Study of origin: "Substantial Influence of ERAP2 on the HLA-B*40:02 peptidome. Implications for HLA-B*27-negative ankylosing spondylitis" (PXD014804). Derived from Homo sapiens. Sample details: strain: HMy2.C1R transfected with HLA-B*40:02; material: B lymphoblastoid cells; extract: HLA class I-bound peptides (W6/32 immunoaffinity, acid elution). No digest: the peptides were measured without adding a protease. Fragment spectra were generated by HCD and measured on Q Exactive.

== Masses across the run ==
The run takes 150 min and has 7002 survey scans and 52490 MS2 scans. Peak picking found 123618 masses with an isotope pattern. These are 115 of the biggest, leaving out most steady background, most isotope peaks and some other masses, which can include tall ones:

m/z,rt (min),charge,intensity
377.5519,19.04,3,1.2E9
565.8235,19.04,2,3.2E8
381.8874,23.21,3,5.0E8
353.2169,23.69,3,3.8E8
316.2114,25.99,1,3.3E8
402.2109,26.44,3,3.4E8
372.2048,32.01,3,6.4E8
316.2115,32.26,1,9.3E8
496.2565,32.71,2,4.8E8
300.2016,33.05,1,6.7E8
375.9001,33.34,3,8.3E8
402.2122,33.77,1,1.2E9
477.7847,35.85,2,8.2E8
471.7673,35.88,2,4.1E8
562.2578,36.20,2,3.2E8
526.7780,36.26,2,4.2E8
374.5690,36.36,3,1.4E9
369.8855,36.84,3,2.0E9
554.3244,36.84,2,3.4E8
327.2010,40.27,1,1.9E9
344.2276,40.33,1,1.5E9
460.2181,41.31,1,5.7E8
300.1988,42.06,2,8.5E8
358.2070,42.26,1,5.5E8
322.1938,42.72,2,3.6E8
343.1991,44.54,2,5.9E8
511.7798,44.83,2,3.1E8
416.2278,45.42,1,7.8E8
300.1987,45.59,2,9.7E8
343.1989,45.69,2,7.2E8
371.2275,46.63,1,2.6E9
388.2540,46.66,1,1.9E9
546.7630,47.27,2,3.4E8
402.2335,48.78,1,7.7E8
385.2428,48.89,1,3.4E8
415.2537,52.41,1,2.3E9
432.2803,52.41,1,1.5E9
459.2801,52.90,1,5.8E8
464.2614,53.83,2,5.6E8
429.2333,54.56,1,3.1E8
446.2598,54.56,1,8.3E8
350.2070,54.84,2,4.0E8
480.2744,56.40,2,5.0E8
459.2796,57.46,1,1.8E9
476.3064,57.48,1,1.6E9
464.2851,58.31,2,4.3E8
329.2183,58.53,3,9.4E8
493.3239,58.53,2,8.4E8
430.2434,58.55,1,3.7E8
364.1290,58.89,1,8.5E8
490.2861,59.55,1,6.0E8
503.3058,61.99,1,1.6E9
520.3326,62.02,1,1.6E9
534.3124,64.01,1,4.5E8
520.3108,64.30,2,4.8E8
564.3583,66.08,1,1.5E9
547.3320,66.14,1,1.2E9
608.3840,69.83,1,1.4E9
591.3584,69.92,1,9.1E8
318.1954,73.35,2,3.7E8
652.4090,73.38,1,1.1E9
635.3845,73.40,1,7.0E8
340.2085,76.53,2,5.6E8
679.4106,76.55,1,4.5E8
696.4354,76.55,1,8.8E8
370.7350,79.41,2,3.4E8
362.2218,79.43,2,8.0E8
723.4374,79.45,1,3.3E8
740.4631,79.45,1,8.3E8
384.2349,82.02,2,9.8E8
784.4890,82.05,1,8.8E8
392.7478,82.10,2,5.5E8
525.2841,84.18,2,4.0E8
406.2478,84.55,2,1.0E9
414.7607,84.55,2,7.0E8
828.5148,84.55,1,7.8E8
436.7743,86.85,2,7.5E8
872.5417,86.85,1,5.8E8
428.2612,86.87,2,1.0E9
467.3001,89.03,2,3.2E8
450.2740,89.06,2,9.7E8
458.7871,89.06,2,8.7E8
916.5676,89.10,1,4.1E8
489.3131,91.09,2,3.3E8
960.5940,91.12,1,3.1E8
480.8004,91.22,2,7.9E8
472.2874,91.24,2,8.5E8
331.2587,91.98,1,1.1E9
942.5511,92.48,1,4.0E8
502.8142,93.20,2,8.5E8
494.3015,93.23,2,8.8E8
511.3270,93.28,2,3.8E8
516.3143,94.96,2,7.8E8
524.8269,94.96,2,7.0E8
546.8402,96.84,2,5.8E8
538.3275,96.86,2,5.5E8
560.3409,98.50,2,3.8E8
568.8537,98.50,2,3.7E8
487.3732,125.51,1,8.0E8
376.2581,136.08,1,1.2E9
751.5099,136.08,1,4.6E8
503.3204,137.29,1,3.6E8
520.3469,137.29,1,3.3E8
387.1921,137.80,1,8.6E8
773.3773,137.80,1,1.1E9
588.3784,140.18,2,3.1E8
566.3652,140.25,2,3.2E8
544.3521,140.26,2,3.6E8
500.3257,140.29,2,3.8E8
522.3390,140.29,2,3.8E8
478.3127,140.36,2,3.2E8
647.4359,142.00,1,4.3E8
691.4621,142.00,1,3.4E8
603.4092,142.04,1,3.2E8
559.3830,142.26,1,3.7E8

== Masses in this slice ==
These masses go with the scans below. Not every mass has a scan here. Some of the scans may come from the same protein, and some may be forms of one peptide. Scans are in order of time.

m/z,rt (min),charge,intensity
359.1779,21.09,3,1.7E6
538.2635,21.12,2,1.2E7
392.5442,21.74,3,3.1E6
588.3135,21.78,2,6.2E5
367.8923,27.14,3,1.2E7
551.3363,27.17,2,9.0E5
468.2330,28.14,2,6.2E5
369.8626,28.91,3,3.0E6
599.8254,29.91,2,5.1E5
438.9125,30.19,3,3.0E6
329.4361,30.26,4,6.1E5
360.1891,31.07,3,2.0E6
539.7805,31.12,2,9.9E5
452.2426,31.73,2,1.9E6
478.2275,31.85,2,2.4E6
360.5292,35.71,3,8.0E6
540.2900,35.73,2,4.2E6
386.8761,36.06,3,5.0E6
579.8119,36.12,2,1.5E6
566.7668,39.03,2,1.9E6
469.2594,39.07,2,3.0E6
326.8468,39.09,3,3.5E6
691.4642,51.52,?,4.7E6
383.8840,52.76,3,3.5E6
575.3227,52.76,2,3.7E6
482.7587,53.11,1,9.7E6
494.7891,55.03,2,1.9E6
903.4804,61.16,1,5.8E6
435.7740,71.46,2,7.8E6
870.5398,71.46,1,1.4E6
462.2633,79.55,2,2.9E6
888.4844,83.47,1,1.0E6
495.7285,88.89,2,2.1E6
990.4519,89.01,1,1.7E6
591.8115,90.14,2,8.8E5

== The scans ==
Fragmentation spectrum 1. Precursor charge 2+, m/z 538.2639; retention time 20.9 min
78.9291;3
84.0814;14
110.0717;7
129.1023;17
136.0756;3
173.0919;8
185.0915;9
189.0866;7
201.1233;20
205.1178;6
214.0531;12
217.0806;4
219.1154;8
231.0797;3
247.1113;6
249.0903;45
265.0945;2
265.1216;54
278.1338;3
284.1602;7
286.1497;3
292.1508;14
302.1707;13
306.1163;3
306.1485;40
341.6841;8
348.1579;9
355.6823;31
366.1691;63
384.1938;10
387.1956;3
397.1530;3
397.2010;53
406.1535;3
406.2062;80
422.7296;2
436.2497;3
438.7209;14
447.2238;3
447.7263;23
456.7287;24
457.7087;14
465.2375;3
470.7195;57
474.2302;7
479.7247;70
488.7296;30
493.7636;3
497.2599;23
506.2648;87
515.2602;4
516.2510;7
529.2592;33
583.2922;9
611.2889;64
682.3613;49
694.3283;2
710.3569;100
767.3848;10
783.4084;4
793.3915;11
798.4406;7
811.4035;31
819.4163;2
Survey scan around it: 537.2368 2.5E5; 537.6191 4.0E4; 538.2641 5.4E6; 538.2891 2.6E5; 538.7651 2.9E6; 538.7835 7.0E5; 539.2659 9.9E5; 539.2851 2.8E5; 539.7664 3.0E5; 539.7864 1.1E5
Candidate sequences: {"RETSHVTM(+15.99)V": "almost certain"}
Annotated peaks: y2 265.1216; y3 366.1691; y4 465.2375; b2 286.1497; b3 387.1956; b4 474.2302; b5 611.2889; b5^2 306.1485; b6 710.3569; b6^2 355.6823; b7 811.4035; b7^2 406.2062; b8^2 479.7247; y2-CH4SO 201.1233; y2-H2O 247.1113; y3-CH4SO 302.1707; y3-H2O 348.1579; y4-H2O 447.2238; b7-H2O 793.3915; b7-H2O^2 397.2010; b8-H2O^2 470.7195; a5 583.2922; a6 682.3613; a7 783.4084; prec-CH4SO^2 506.2648; prec-H2O^2 529.2592; int TS 189.0866; int TM(+15.99)-H2O 231.0797; int TM(+15.99) 249.0903; immonium H 110.0717

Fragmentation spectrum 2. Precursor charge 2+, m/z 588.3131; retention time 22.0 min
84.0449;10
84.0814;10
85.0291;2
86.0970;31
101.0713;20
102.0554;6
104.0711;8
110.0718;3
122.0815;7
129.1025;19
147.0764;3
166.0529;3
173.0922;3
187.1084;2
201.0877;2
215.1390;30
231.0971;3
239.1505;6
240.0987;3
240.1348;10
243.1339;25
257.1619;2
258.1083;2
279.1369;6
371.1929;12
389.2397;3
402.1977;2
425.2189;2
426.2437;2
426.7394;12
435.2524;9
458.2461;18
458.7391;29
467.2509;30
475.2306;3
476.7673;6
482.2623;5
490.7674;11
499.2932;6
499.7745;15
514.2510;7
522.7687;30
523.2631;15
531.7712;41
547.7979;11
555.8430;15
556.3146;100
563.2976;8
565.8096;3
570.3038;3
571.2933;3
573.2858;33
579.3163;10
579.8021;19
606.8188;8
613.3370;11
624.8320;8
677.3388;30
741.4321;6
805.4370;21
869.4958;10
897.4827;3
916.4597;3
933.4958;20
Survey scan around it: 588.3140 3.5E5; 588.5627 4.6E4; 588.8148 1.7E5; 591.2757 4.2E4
Candidate sequences: {"LEQKNRQM(+15.99)L": "almost certain"}
Annotated peaks: y2 279.1369; y4 563.2976; y5 677.3388; y6 805.4370; y7 933.4958; y7^2 467.2509; y8^2 531.7712; b2 243.1339; b3 371.1929; b4 499.2932; b5 613.3370; b7 897.4827; b8^2 522.7687; y6-CH4SO 741.4321; y7-NH3 916.4597; y7-CH4SO^2 435.2524; y7-NH3^2 458.7391; y8-CH4SO^2 499.7745; y8-NH3^2 523.2631; b4-NH3 482.2623; b8-NH3^2 514.2510; a2 215.1390; a7 869.4958; prec-CH4SO^2 556.3146; prec-H2O^2 579.3163; prec-NH3^2 579.8021; int EQ-H2O 240.0987; int QK 257.1619; int EQ 258.1083; immonium E-H2O 84.0449; immonium K-NH3 84.0814; immonium L/I 86.0970; immonium Q 101.0713; immonium E 102.0554

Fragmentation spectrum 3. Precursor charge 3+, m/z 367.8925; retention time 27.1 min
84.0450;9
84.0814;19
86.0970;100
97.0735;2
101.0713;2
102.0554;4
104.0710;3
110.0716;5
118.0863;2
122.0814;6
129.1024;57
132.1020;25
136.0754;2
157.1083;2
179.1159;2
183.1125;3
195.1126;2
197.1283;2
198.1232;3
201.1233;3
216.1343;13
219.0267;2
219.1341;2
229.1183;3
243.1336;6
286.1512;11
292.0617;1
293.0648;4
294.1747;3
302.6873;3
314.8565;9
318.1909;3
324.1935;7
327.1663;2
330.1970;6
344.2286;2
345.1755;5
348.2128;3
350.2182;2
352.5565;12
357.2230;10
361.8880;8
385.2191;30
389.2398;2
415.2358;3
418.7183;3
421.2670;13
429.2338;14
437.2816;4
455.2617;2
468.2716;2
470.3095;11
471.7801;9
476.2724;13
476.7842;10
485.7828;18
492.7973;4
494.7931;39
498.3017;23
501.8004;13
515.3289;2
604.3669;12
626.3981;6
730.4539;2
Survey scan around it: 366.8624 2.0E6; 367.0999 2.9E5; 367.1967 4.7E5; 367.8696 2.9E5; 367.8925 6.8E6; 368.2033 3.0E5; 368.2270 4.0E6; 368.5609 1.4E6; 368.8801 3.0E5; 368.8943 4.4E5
Candidate sequences: {"REVLKSKEL": "almost certain"}
Annotated peaks: y1 132.1020; y3 389.2398; y4 476.2724; y5 604.3669; y5^2 302.6873; b2 286.1512; b3 385.2191; b4 498.3017; b5 626.3981; b6^2 357.2230; b7^2 421.2670; b8^2 485.7828; y2-H2O 243.1336; y5-NH3^2 294.1747; b6-H2O^2 348.2128; b8-H2O^2 476.7842; a4 470.3095; prec-H2O^3 361.8880; int KS-H2O 198.1232; int EV-CO 201.1233; int KS 216.1343; int EV 229.1183; int SKE-H2O 327.1663; int KSK 344.2286; int SKE 345.1755; immonium E-H2O 84.0450; immonium K-NH3 84.0814; immonium L/I 86.0970; immonium E 102.0554

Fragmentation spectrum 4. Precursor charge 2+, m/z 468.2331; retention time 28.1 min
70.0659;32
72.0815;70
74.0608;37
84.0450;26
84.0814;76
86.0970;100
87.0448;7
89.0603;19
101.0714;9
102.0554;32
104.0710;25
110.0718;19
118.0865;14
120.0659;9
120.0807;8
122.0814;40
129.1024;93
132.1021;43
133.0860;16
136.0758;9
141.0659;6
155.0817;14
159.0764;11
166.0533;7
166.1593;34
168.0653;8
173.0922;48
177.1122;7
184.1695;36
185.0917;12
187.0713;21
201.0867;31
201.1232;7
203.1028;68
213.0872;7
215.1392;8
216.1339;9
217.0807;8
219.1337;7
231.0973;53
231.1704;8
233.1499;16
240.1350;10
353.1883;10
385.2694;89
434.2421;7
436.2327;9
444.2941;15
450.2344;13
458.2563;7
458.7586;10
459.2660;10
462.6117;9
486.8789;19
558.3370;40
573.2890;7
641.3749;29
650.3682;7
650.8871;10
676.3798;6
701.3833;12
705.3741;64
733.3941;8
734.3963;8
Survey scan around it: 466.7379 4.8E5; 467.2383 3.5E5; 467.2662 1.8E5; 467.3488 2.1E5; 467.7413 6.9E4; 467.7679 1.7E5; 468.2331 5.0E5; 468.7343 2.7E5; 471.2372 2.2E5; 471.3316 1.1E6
Candidate sequences: {"TEM(+15.99)NGRIV": "almost certain"}
Annotated peaks: y1 118.0865; y2 231.1704; y4 444.2941; y5 558.3370; y6 705.3741; y6^2 353.1883; b2 231.0973; y6-CH4SO 641.3749; b2-H2O 213.0872; a1 74.0608; a2 203.1028; prec-CH4SO^2 436.2327; immonium V 72.0815; immonium E-H2O 84.0450; immonium L/I 86.0970; immonium E 102.0554

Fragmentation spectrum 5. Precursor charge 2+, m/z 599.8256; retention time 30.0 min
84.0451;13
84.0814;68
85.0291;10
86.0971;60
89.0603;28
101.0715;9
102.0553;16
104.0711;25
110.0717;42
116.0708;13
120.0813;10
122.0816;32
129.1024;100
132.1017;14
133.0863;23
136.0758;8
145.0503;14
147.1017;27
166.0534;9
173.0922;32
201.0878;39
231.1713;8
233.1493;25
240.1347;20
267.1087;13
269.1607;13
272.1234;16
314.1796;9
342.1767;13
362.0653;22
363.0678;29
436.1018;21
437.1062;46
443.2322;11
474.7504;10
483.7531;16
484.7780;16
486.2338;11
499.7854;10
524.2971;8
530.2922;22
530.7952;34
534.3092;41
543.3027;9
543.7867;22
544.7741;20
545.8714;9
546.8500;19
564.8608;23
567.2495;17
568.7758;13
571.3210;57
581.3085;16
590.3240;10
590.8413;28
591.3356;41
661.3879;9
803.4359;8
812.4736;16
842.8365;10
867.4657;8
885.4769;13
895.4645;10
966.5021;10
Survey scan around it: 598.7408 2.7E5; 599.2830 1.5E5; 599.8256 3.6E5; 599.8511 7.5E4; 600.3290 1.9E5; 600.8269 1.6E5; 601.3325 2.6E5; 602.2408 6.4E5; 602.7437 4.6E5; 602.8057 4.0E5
Candidate sequences: {"AEISHTQKATL": "almost certain"}
Annotated peaks: y1 132.1017; y2 233.1493; y6 661.3879; y8 885.4769; y9^2 499.7854; b2 201.0878; b8 895.4645; b9 966.5021; b9^2 483.7531; y8-H2O 867.4657; b9-H2O^2 474.7504; a2 173.0922; immonium E-H2O 84.0451; immonium K-NH3 84.0814; immonium L/I 86.0971; immonium Q 101.0715; immonium E 102.0553; immonium H 110.0717

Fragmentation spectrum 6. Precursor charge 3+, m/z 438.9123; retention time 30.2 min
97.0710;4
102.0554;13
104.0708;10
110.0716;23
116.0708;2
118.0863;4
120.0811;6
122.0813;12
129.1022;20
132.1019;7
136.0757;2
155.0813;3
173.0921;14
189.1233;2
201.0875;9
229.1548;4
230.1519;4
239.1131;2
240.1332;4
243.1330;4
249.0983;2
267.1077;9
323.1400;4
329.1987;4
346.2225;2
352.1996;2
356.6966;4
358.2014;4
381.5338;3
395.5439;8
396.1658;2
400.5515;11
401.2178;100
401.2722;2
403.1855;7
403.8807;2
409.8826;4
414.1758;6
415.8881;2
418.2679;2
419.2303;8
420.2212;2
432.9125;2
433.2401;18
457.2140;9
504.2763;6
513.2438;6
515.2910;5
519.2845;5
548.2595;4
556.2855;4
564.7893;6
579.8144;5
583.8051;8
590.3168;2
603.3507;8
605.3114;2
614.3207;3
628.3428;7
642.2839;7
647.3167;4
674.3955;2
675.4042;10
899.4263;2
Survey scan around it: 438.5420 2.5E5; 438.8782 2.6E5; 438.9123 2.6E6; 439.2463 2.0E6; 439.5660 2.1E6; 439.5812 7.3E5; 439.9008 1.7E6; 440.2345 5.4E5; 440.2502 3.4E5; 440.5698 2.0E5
Candidate sequences: {"REGNVRVSREL": "almost certain"}
Annotated peaks: y1 132.1019; y4 504.2763; y5 603.3507; y9^2 515.2910; y10^2 579.8144; b4 457.2140; b5 556.2855; b6^2 356.6966; y2-H2O 243.1330; b9-NH3^2 519.2845; b10-NH3^2 583.8051; prec-H2O^3 432.9125; prec-NH3^3 433.2401; immonium E 102.0554
Likely interfering peptide: HEFVEEKTKVA (3+, m/z 439.57): y2 189.1233; b2 267.1077; b3 414.1758; y4 418.2679; b4 513.2438; b5 642.2839; y6 675.4042; b7 899.4263

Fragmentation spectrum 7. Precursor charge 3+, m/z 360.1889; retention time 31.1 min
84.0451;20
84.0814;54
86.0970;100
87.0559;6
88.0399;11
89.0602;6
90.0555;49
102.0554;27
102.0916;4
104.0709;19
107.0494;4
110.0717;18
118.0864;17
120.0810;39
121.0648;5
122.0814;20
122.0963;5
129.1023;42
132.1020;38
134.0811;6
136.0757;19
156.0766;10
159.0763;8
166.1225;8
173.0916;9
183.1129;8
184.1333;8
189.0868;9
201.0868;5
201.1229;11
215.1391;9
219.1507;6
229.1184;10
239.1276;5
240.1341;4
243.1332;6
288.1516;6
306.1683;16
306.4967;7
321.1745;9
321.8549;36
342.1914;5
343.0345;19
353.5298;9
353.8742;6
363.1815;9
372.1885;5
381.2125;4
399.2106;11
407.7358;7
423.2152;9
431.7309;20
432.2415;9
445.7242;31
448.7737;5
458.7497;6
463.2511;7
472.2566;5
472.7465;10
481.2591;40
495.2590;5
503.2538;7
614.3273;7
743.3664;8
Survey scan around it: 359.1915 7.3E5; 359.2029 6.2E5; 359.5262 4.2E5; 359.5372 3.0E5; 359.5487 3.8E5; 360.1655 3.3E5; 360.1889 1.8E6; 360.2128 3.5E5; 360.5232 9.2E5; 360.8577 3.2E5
Candidate sequences: {"AEREKEFVA": "highly likely"}
Annotated peaks: y1 90.0555; b2 201.0868; b5 614.3273; b6 743.3664; b6^2 372.1885; b7^2 445.7242; b8^2 495.2590; b6-H2O^2 363.1815; a2 173.0916; immonium E-H2O 84.0451; immonium K-NH3 84.0814; immonium E 102.0554; immonium F 120.0810

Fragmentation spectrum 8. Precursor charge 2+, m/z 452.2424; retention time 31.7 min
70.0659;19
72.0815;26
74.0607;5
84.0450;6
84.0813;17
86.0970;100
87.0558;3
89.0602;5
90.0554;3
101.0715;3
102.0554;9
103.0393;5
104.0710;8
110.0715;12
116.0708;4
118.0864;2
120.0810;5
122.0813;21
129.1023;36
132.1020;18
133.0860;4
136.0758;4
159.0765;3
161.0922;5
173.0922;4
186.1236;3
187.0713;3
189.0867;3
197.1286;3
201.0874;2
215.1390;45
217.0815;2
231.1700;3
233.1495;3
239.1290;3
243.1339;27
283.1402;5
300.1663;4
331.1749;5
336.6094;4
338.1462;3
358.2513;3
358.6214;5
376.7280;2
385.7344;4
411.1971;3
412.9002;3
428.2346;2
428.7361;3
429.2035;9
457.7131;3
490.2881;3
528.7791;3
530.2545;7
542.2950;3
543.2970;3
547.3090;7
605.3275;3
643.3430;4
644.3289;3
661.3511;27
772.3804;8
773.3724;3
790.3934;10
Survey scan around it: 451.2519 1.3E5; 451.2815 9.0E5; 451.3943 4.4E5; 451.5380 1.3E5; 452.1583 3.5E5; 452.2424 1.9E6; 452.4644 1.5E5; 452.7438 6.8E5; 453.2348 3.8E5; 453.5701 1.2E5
Candidate sequences: {"LENGKETL": "more likely than not", "IENGEKIT": "less likely"}
Annotated peaks for the first candidate: y1 132.1020; y2 233.1495; y4 490.2881; y5 547.3090; y6 661.3511; y7 790.3934; b2 243.1339; b5 542.2950; b7 772.3804; y6-H2O 643.3430; y6-NH3 644.3289; y7-NH3 773.3724; a2 215.1390; int GK 186.1236; int NGK 300.1663; immonium T 74.0607; immonium E-H2O 84.0450; immonium K-NH3 84.0813; immonium L/I 86.0970; immonium N 87.0558; immonium E 102.0554

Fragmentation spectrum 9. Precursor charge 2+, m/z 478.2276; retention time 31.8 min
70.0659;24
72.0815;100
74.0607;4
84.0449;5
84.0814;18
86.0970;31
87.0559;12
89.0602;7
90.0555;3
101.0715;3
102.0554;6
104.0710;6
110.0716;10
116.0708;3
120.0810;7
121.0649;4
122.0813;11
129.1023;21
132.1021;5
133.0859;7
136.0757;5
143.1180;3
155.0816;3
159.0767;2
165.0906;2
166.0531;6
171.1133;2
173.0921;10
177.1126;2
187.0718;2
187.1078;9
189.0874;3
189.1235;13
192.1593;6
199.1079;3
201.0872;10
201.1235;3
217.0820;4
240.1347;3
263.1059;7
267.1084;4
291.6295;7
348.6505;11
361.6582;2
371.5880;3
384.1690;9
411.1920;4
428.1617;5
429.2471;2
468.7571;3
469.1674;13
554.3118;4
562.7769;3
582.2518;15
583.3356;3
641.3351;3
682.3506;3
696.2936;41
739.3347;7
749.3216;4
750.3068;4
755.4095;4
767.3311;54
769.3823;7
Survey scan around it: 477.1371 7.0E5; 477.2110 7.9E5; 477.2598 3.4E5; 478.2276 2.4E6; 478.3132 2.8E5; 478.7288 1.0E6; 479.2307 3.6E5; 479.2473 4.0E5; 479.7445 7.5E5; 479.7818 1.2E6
Candidate sequences: {"HESDINAVA": "almost certain"}
Annotated peaks: y1 90.0555; y2 189.1235; b2 267.1084; b4 469.1674; b5 582.2518; b5^2 291.6295; b6 696.2936; b6^2 348.6505; b7 767.3311; b7^2 384.1690; y2-H2O 171.1133; b7-H2O 749.3216; b7-NH3 750.3068; a7 739.3347; int ES-CO 189.0874; int ES 217.0820; immonium V 72.0815; immonium E-H2O 84.0449; immonium L/I 86.0970; immonium N 87.0559; immonium E 102.0554; immonium H 110.0716

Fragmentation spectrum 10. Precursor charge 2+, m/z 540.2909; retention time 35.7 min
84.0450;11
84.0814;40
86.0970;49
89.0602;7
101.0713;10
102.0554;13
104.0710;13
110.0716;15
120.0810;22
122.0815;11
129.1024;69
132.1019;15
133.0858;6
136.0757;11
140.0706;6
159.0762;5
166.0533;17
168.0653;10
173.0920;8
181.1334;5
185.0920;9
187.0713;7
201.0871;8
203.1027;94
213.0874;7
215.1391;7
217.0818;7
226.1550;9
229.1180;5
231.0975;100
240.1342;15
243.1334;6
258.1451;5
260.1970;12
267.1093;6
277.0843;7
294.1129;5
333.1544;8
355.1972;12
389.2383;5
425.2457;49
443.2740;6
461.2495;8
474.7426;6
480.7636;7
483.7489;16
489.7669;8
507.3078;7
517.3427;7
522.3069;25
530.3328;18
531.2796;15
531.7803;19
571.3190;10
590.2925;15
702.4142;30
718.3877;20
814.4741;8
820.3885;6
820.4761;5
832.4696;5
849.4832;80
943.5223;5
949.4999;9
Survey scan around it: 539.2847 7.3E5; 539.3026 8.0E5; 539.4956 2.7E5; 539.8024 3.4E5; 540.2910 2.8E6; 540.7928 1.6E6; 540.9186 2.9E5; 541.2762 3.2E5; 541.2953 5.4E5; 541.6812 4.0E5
Candidate sequences: {"TEFGQKEKL": "almost certain"}
Annotated peaks: y1 132.1019; y2 260.1970; y3 389.2383; y6 702.4142; y7 849.4832; y7^2 425.2457; y8^2 489.7669; b2 231.0975; b7 820.3885; b8^2 474.7426; y8-H2O^2 480.7636; b2-H2O 213.0874; a2 203.1027; prec-H2O^2 531.2796; prec-NH3^2 531.7803; int KE-H2O 240.1342; int KE 258.1451; int FGQ 333.1544; int FGQK 461.2495; immonium E-H2O 84.0450; immonium K-NH3 84.0814; immonium L/I 86.0970; immonium Q 101.0713; immonium E 102.0554; immonium F 120.0810

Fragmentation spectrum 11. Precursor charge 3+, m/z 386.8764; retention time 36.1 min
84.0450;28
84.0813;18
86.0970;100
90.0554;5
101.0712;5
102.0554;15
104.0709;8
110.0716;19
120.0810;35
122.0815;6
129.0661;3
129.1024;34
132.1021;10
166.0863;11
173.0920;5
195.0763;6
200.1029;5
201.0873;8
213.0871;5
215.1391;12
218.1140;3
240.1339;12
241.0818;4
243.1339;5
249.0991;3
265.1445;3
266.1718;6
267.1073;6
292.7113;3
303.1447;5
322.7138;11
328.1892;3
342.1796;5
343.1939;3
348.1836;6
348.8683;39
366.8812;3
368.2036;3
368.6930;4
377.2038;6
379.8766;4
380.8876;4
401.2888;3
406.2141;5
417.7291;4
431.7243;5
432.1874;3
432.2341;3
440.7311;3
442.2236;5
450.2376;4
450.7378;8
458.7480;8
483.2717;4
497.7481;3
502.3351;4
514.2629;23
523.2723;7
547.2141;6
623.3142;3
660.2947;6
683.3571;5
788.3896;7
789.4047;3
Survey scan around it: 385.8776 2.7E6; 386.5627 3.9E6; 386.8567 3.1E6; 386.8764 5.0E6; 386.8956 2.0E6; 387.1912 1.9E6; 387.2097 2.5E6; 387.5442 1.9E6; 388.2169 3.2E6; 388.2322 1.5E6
Candidate sequences: {"LEKKIDEHF": "almost certain"}
Annotated peaks: y1 166.0863; y2 303.1447; y3 432.1874; y4 547.2141; y5 660.2947; y6 788.3896; y7^2 458.7480; y8^2 523.2723; b2 243.1339; y7-NH3^2 450.2376; y8-H2O^2 514.2629; a2 215.1391; int EH-H2O 249.0991; int EH 267.1073; immonium E-H2O 84.0450; immonium K-NH3 84.0813; immonium L/I 86.0970; immonium E 102.0554; immonium H 110.0716; immonium F 120.0810

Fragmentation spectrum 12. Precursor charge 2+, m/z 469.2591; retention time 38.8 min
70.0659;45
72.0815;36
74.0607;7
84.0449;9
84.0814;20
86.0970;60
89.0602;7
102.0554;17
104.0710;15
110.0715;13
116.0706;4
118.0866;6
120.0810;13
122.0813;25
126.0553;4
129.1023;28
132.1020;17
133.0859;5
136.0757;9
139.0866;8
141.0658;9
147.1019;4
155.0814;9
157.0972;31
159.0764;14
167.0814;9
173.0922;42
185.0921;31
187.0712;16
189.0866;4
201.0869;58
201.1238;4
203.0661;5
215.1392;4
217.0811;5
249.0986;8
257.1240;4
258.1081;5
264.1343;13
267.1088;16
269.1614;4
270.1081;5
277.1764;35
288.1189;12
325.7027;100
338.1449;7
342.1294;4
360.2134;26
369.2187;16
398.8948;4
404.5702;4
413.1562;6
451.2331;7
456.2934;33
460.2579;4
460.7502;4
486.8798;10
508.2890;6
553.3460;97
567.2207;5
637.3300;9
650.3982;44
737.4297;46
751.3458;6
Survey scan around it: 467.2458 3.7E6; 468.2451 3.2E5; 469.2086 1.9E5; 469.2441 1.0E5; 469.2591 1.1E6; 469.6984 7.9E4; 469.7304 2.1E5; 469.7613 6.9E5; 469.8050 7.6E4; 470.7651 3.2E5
Candidate sequences: {"AESPPPARL": "almost certain"}
Annotated peaks: y1 132.1020; y4 456.2934; y5 553.3460; y5^2 277.1764; y6 650.3982; y6^2 325.7027; y7 737.4297; y7^2 369.2187; b2 201.0869; b3 288.1189; y7-H2O^2 360.2134; b3-H2O 270.1081; a2 173.0922; prec-H2O^2 460.2579; prec-NH3^2 460.7502; int SP-CO 157.0972; int SP-H2O 167.0814; int SP 185.0921; int ES-CO 189.0866; int ES 217.0811; immonium P 70.0659; immonium E-H2O 84.0449; immonium L/I 86.0970; immonium E 102.0554

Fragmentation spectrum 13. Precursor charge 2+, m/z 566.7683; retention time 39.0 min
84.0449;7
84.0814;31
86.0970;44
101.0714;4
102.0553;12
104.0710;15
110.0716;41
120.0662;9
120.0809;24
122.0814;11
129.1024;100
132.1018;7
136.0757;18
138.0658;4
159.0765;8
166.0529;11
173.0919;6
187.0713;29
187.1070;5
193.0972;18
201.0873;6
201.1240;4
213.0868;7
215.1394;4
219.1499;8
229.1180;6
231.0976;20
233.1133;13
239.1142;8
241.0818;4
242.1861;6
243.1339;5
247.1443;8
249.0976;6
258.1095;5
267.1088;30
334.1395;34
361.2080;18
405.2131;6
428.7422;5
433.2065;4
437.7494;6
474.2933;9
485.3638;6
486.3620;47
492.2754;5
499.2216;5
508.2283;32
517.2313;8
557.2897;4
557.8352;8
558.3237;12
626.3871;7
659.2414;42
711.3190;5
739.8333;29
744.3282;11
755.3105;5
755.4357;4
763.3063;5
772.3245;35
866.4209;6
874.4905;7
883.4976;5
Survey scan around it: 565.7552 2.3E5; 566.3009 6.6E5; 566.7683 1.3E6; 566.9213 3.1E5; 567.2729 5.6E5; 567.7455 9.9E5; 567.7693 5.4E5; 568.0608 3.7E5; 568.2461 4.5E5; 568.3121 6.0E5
Candidate sequences: {"HEYNDIKDV": "almost certain"}
Annotated peaks: y2 233.1133; y3 361.2080; y4 474.2933; y7 866.4209; b2 267.1088; b5 659.2414; b6 772.3245; b8^2 508.2283; b2-H2O 249.0976; b8-H2O^2 499.2216; a2 239.1142; a6 744.3282; immonium E-H2O 84.0449; immonium K-NH3 84.0814; immonium L/I 86.0970; immonium E 102.0553; immonium H 110.0716; immonium Y 136.0757

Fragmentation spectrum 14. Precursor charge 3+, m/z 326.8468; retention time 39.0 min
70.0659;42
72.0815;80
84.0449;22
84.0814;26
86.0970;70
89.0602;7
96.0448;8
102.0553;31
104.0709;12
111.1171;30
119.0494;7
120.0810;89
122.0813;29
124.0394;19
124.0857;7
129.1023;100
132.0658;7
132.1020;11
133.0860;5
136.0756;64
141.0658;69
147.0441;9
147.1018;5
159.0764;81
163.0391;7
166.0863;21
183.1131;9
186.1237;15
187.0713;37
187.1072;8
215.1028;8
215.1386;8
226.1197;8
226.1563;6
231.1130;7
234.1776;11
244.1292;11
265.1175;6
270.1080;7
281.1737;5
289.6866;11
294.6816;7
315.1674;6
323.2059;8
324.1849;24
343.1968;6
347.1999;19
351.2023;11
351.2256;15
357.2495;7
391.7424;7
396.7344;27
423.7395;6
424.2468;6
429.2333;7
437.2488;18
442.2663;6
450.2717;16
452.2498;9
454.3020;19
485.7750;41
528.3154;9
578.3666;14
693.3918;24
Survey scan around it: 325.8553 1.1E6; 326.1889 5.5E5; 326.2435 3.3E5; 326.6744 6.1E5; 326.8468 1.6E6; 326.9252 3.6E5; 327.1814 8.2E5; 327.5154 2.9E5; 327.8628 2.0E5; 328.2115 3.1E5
Candidate sequences: {"GEVDKVGKF": "almost certain"}
Annotated peaks: y1 166.0863; y3 351.2023; y4 450.2717; y5 578.3666; y5^2 289.6866; y6 693.3918; y6^2 347.1999; y7^2 396.7344; b2 187.0713; y5-NH3^2 281.1737; y8-H2O^2 452.2498; a2 159.0764; int VDK 343.1968; int VDKV 442.2663; immonium V 72.0815; immonium E-H2O 84.0449; immonium K-NH3 84.0814; immonium E 102.0553; immonium F 120.0810

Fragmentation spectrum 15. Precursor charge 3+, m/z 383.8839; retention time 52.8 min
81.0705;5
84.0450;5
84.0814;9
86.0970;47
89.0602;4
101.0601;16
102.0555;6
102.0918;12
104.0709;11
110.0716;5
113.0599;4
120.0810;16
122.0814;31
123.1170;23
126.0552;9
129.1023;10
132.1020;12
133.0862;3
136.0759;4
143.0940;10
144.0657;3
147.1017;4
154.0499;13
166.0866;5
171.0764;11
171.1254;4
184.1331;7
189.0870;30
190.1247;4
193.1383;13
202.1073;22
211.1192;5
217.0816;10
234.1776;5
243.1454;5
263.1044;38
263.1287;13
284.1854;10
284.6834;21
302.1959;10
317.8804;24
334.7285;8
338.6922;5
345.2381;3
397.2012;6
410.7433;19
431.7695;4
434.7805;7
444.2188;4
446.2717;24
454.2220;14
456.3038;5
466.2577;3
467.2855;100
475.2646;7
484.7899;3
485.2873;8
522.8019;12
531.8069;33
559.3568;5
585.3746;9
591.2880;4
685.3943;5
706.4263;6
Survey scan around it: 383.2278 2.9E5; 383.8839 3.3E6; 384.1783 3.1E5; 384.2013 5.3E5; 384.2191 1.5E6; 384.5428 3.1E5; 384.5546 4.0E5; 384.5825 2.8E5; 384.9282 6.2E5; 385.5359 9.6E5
Candidate sequences: {"SEARFIARSL": "almost certain"}
Annotated peaks: y1 132.1020; y4 446.2717; y5 559.3568; y6 706.4263; y7^2 431.7695; y8^2 467.2855; y9^2 531.8069; b2 217.0816; b4 444.2188; b5 591.2880; b8^2 466.2577; y9-H2O^2 522.8019; a2 189.0870; immonium E-H2O 84.0450; immonium L/I 86.0970; immonium E 102.0555; immonium F 120.0810

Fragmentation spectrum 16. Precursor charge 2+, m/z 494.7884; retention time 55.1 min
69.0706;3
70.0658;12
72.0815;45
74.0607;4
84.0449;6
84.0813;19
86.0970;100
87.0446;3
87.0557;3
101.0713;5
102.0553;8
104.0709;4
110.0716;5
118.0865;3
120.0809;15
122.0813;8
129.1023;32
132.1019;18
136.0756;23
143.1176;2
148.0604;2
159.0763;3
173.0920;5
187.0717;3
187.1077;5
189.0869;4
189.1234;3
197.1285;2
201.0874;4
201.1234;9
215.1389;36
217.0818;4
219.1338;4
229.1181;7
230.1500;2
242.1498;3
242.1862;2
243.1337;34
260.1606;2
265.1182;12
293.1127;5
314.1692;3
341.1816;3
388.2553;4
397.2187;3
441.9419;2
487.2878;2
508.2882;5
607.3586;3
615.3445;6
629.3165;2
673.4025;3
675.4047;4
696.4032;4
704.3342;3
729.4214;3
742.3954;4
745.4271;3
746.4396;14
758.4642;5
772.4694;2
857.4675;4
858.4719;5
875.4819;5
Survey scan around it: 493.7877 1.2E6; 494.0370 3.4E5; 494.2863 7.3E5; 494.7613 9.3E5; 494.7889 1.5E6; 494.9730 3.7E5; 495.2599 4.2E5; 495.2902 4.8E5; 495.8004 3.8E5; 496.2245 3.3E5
Candidate sequences: {"IEASSLKQL": "highly likely"}
Annotated peaks: y1 132.1019; y2 260.1606; y3 388.2553; y6 675.4047; y7 746.4396; y8 875.4819; b2 243.1337; b3 314.1692; b8 857.4675; y2-H2O 242.1498; a2 215.1389; int AS 159.0763; int EA-CO 173.0920; int EA 201.0874; int SL 201.1234; int LK 242.1862; immonium E-H2O 84.0449; immonium K-NH3 84.0813; immonium L/I 86.0970; immonium Q 101.0713; immonium E 102.0553

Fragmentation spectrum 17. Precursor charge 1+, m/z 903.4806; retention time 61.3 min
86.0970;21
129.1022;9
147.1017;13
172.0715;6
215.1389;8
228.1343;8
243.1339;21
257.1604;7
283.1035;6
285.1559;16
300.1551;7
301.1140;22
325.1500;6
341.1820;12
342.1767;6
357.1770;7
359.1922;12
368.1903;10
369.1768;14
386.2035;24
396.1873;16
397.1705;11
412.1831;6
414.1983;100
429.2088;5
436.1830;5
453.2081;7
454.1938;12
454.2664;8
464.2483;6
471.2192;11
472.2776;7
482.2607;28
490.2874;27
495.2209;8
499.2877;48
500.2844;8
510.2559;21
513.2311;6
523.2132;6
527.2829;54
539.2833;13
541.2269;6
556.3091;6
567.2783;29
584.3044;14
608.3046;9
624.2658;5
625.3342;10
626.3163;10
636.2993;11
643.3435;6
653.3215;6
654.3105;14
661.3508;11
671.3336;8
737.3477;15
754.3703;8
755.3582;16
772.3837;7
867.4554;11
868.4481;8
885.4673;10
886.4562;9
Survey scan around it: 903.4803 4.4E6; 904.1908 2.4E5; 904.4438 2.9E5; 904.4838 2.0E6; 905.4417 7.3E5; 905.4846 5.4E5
Candidate sequences: {"LENGKETL": "more likely than not", "IENGEKIT": "less likely"}
Annotated peaks for the first candidate: y4 490.2874; y6 661.3508; b2 243.1339; b3 357.1770; b4 414.1983; b6 671.3336; b7 772.3837; y4-H2O 472.2776; y6-H2O 643.3435; b4-H2O 396.1873; b4-NH3 397.1705; b6-H2O 653.3215; b6-NH3 654.3105; b7-H2O 754.3703; b7-NH3 755.3582; a2 215.1389; a4 386.2035; prec-H2O 885.4673; prec-NH3 886.4562; int ENG-H2O 283.1035; int ENG 301.1140; int KET-H2O 341.1820; int KET 359.1922; int ENGK 429.2088; immonium L/I 86.0970

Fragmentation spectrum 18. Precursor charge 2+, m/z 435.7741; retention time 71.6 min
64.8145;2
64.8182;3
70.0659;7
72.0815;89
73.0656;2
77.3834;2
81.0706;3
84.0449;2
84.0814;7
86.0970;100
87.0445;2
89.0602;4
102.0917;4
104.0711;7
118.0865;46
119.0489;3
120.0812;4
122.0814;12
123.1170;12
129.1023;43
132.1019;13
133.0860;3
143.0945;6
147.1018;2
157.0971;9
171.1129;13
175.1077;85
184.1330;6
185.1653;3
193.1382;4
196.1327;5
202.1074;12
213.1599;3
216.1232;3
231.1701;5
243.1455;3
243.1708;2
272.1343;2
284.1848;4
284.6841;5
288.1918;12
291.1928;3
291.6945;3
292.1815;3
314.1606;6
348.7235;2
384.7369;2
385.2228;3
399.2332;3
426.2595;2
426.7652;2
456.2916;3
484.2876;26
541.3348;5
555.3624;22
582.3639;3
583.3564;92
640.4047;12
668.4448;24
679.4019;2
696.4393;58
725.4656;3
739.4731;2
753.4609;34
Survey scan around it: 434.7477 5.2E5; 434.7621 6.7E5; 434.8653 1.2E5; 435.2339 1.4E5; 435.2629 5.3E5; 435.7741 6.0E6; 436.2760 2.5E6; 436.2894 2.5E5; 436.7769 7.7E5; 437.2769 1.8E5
Candidate sequences: {"RDIVVLGV": "highly likely"}
Annotated peaks: y1 118.0865; y2 175.1077; y3 288.1918; b2 272.1343; b3 385.2228; b4 484.2876; b5 583.3564; b5^2 292.1815; b6 696.4393; b6^2 348.7235; b7 753.4609; y2-H2O 157.0971; a4 456.2916; a5 555.3624; a6 668.4448; a7 725.4656; prec-H2O^2 426.7652; int LG 171.1129; int IV-CO 185.1653; int IV 213.1599; immonium V 72.0815; immonium L/I 86.0970

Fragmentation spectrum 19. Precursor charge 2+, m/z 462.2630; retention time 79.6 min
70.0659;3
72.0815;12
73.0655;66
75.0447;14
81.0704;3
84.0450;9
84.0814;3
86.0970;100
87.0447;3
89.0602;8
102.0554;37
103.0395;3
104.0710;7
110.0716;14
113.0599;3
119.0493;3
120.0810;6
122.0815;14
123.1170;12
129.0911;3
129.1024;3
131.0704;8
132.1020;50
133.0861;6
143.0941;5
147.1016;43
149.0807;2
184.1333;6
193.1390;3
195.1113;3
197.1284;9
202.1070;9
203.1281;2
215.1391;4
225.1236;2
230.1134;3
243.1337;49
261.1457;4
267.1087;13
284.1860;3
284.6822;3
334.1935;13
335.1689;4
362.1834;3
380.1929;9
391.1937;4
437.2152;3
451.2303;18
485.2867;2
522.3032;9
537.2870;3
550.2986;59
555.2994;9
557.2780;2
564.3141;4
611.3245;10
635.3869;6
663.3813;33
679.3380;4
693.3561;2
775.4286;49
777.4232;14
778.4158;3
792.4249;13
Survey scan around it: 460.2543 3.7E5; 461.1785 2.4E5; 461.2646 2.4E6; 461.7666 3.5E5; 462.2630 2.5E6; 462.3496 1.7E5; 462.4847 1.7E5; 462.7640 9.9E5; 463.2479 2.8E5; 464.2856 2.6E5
Candidate sequences: {"HEIAVLEL": "almost certain"}
Annotated peaks: y1 132.1020; y2 261.1457; b2 267.1087; b3 380.1929; b4 451.2303; b5 550.2986; b6 663.3813; b7 792.4249; y2-H2O 243.1337; b3-H2O 362.1834; a5 522.3032; a6 635.3869; immonium V 72.0815; immonium E-H2O 84.0450; immonium L/I 86.0970; immonium E 102.0554; immonium H 110.0716

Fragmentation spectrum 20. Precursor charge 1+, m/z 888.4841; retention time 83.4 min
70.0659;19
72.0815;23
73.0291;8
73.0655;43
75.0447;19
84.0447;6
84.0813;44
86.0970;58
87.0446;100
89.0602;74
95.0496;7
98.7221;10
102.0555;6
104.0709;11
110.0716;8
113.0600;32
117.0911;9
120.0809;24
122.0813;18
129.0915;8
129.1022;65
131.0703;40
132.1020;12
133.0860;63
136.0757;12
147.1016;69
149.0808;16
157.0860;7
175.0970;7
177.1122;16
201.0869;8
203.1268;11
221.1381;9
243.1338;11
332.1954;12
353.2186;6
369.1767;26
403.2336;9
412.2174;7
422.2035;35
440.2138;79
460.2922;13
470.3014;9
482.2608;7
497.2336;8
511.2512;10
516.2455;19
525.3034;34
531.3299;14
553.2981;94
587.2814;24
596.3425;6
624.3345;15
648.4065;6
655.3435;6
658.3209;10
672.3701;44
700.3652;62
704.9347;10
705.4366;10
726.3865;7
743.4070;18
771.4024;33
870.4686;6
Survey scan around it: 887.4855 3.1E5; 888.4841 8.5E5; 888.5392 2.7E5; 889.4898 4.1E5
Candidate sequences: {"(-17.03)-QEKALFAV": "almost certain"}
Annotated peaks: y6 648.4065; b3 369.1767; b4 440.2138; b5 553.2981; b6 700.3652; b7 771.4024; b4-H2O 422.2035; a1 84.0447; a4 412.2174; a5 525.3034; a6 672.3701; a7 743.4070; prec-H2O 870.4686; int ALF 332.1954; int ALFA 403.2336; int KALF 460.2922; immonium V 72.0815; immonium K-NH3 84.0813; immonium L/I 86.0970; immonium E 102.0555; immonium F 120.0809

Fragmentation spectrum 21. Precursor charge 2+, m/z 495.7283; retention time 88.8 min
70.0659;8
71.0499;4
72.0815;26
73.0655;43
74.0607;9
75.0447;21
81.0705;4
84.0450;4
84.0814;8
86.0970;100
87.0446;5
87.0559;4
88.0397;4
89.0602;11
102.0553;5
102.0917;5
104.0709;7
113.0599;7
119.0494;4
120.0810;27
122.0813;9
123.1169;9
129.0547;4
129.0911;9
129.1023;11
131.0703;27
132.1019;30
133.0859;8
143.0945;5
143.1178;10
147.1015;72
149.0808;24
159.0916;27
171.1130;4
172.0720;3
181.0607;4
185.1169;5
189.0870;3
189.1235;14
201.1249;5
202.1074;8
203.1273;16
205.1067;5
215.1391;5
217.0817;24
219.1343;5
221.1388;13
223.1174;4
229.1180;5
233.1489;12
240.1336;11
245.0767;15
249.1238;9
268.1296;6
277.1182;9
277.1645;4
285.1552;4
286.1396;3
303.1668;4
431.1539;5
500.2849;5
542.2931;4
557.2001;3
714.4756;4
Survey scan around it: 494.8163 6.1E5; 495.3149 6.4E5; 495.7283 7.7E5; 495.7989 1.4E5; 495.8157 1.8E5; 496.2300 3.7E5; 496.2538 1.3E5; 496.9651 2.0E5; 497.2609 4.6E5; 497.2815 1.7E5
Candidate sequences: {"DEWSGLNGL": "almost certain"}
Annotated peaks: y1 132.1019; y2 189.1235; y3 303.1668; b2 245.0767; b3 431.1539; y2-H2O 171.1130; y3-H2O 285.1552; y3-NH3 286.1396; y6-H2O 542.2931; b5-H2O 557.2001; a1 88.0397; a2 217.0817; immonium E-H2O 84.0450; immonium L/I 86.0970; immonium N 87.0559; immonium E 102.0553; immonium W 159.0916

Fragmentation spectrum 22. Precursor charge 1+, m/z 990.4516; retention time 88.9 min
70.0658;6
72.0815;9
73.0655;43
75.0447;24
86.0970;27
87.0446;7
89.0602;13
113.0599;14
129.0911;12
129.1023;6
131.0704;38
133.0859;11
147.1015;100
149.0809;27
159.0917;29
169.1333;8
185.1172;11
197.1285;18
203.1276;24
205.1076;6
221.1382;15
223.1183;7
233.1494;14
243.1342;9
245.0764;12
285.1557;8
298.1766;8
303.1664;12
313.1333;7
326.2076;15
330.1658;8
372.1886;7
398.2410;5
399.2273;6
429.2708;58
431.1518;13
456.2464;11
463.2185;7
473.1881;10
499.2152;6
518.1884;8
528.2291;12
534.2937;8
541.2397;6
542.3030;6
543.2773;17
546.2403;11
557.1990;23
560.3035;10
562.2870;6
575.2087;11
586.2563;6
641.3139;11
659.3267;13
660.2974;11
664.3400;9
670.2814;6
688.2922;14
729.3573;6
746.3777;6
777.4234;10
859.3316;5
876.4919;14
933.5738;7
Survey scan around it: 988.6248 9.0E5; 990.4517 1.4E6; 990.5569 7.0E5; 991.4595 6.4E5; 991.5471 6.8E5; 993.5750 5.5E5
The same neutral mass as scan 21, at another charge and at about the same time. Shared peaks include that scan's b2, b3 and y3.
Candidate sequences: {"DEWSGLNGL": "almost certain"}
Annotated peaks: y3 303.1664; y6 560.3035; y7 746.3777; b2 245.0764; b3 431.1518; b4 518.1884; b5 575.2087; b6 688.2922; y3-H2O 285.1557; y4-H2O 398.2410; y4-NH3 399.2273; y5-NH3 456.2464; y6-NH3 543.2773; y7-NH3 729.3573; b5-H2O 557.1990; b6-H2O 670.2814; a6 660.2974; int SGLN 372.1886; immonium L/I 86.0970; immonium W 159.0917

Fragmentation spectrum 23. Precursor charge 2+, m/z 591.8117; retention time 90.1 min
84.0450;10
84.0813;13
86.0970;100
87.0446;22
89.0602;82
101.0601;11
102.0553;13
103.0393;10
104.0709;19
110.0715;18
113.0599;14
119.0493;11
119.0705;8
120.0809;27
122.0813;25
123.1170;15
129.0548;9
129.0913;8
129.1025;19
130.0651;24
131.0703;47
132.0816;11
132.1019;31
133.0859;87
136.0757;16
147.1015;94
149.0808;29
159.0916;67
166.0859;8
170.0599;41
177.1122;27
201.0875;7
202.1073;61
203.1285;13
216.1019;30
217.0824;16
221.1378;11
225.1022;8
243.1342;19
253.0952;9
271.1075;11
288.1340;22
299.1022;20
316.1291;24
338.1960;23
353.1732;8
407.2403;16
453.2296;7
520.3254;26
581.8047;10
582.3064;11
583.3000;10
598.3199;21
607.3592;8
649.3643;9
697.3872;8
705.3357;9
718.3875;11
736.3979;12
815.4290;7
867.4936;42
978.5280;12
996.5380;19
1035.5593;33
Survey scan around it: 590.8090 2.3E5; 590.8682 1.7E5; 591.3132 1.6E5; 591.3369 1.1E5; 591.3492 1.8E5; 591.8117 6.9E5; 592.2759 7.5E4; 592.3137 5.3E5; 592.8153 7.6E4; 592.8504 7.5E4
Candidate sequences: {"WEGLVHISEL": "almost certain"}
Annotated peaks: y1 132.1019; y5 598.3199; y6 697.3872; y8 867.4936; y9 996.5380; b2 316.1291; y2-H2O 243.1342; y9-H2O 978.5280; a2 288.1340; prec-NH3^2 583.3000; int GLVH 407.2403; immonium E-H2O 84.0450; immonium L/I 86.0970; immonium E 102.0553; immonium H 110.0715; immonium W 159.0916

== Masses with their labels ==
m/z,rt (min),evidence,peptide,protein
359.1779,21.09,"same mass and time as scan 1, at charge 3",RETSHVTM(+15.99)V,MAEA
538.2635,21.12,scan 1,RETSHVTM(+15.99)V,MAEA
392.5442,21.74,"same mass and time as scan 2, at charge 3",LEQKNRQM(+15.99)L,CEP164
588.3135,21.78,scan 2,LEQKNRQM(+15.99)L,CEP164
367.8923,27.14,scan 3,REVLKSKEL,MTHFD2
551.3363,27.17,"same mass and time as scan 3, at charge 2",REVLKSKEL,MTHFD2
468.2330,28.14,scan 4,TEM(+15.99)NGRIV,PABPC1 (or a close relative)
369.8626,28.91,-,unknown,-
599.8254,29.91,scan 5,AEISHTQKATL,TRB (or a close relative)
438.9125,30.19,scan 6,REGNVRVSREL,GNB2 (or a close relative)
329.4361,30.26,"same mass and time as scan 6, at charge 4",REGNVRVSREL,GNB2 (or a close relative)
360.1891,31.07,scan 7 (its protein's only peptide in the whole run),AEREKEFVA,STX7 (rests on one peptide)
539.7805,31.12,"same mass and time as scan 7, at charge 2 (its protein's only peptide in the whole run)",AEREKEFVA,STX7 (rests on one peptide)
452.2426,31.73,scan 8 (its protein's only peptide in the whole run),LENGKETL (uncertain),"HLA-A (or a close relative), if the peptide is right (rests on one peptide)"
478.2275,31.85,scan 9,HESDINAVA,GNB2
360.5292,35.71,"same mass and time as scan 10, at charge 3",TEFGQKEKL,SACS
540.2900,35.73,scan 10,TEFGQKEKL,SACS
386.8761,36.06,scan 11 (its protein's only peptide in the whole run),LEKKIDEHF,HERC3 (rests on one peptide)
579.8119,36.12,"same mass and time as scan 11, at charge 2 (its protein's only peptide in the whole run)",LEKKIDEHF,HERC3 (rests on one peptide)
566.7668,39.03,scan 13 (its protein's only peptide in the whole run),HEYNDIKDV,SWI5 (rests on one peptide)
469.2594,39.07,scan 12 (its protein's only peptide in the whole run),AESPPPARL,TRIM72 (rests on one peptide)
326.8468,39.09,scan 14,GEVDKVGKF,SACS
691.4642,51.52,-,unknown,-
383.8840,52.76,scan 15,SEARFIARSL,LIG1
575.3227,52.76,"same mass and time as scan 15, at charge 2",SEARFIARSL,LIG1
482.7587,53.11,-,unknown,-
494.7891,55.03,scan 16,IEASSLKQL,ZUP1
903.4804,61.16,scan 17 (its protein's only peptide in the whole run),LENGKETL (uncertain),"HLA-A (or a close relative), if the peptide is right (rests on one peptide)"
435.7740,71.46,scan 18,RDIVVLGV,PSMA7
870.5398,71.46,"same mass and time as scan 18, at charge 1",RDIVVLGV,PSMA7
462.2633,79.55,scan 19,HEIAVLEL,STK17A (or a close relative)
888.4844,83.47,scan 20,(-17.03)-QEKALFAV,NUDT21
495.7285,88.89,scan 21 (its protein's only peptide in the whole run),DEWSGLNGL,MTDH (rests on one peptide)
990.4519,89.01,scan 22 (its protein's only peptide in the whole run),DEWSGLNGL,MTDH (rests on one peptide)
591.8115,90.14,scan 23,WEGLVHISEL,DHX8

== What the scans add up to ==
- Scans 6 and 9: 2 peptides of Guanine nucleotide-binding protein G(I)/G(S)/G(T) subunit beta-2 (GNB2, P62879). These scans cover residues 129-139 and 225-233 of its 340 residues. 1 of the peptides could also come from a close relative.
- Scans 10 and 14: 2 peptides of Sacsin (SACS, Q9NZJ4). These scans cover residues 1548-1556 and 2520-2528 of its 4579 residues.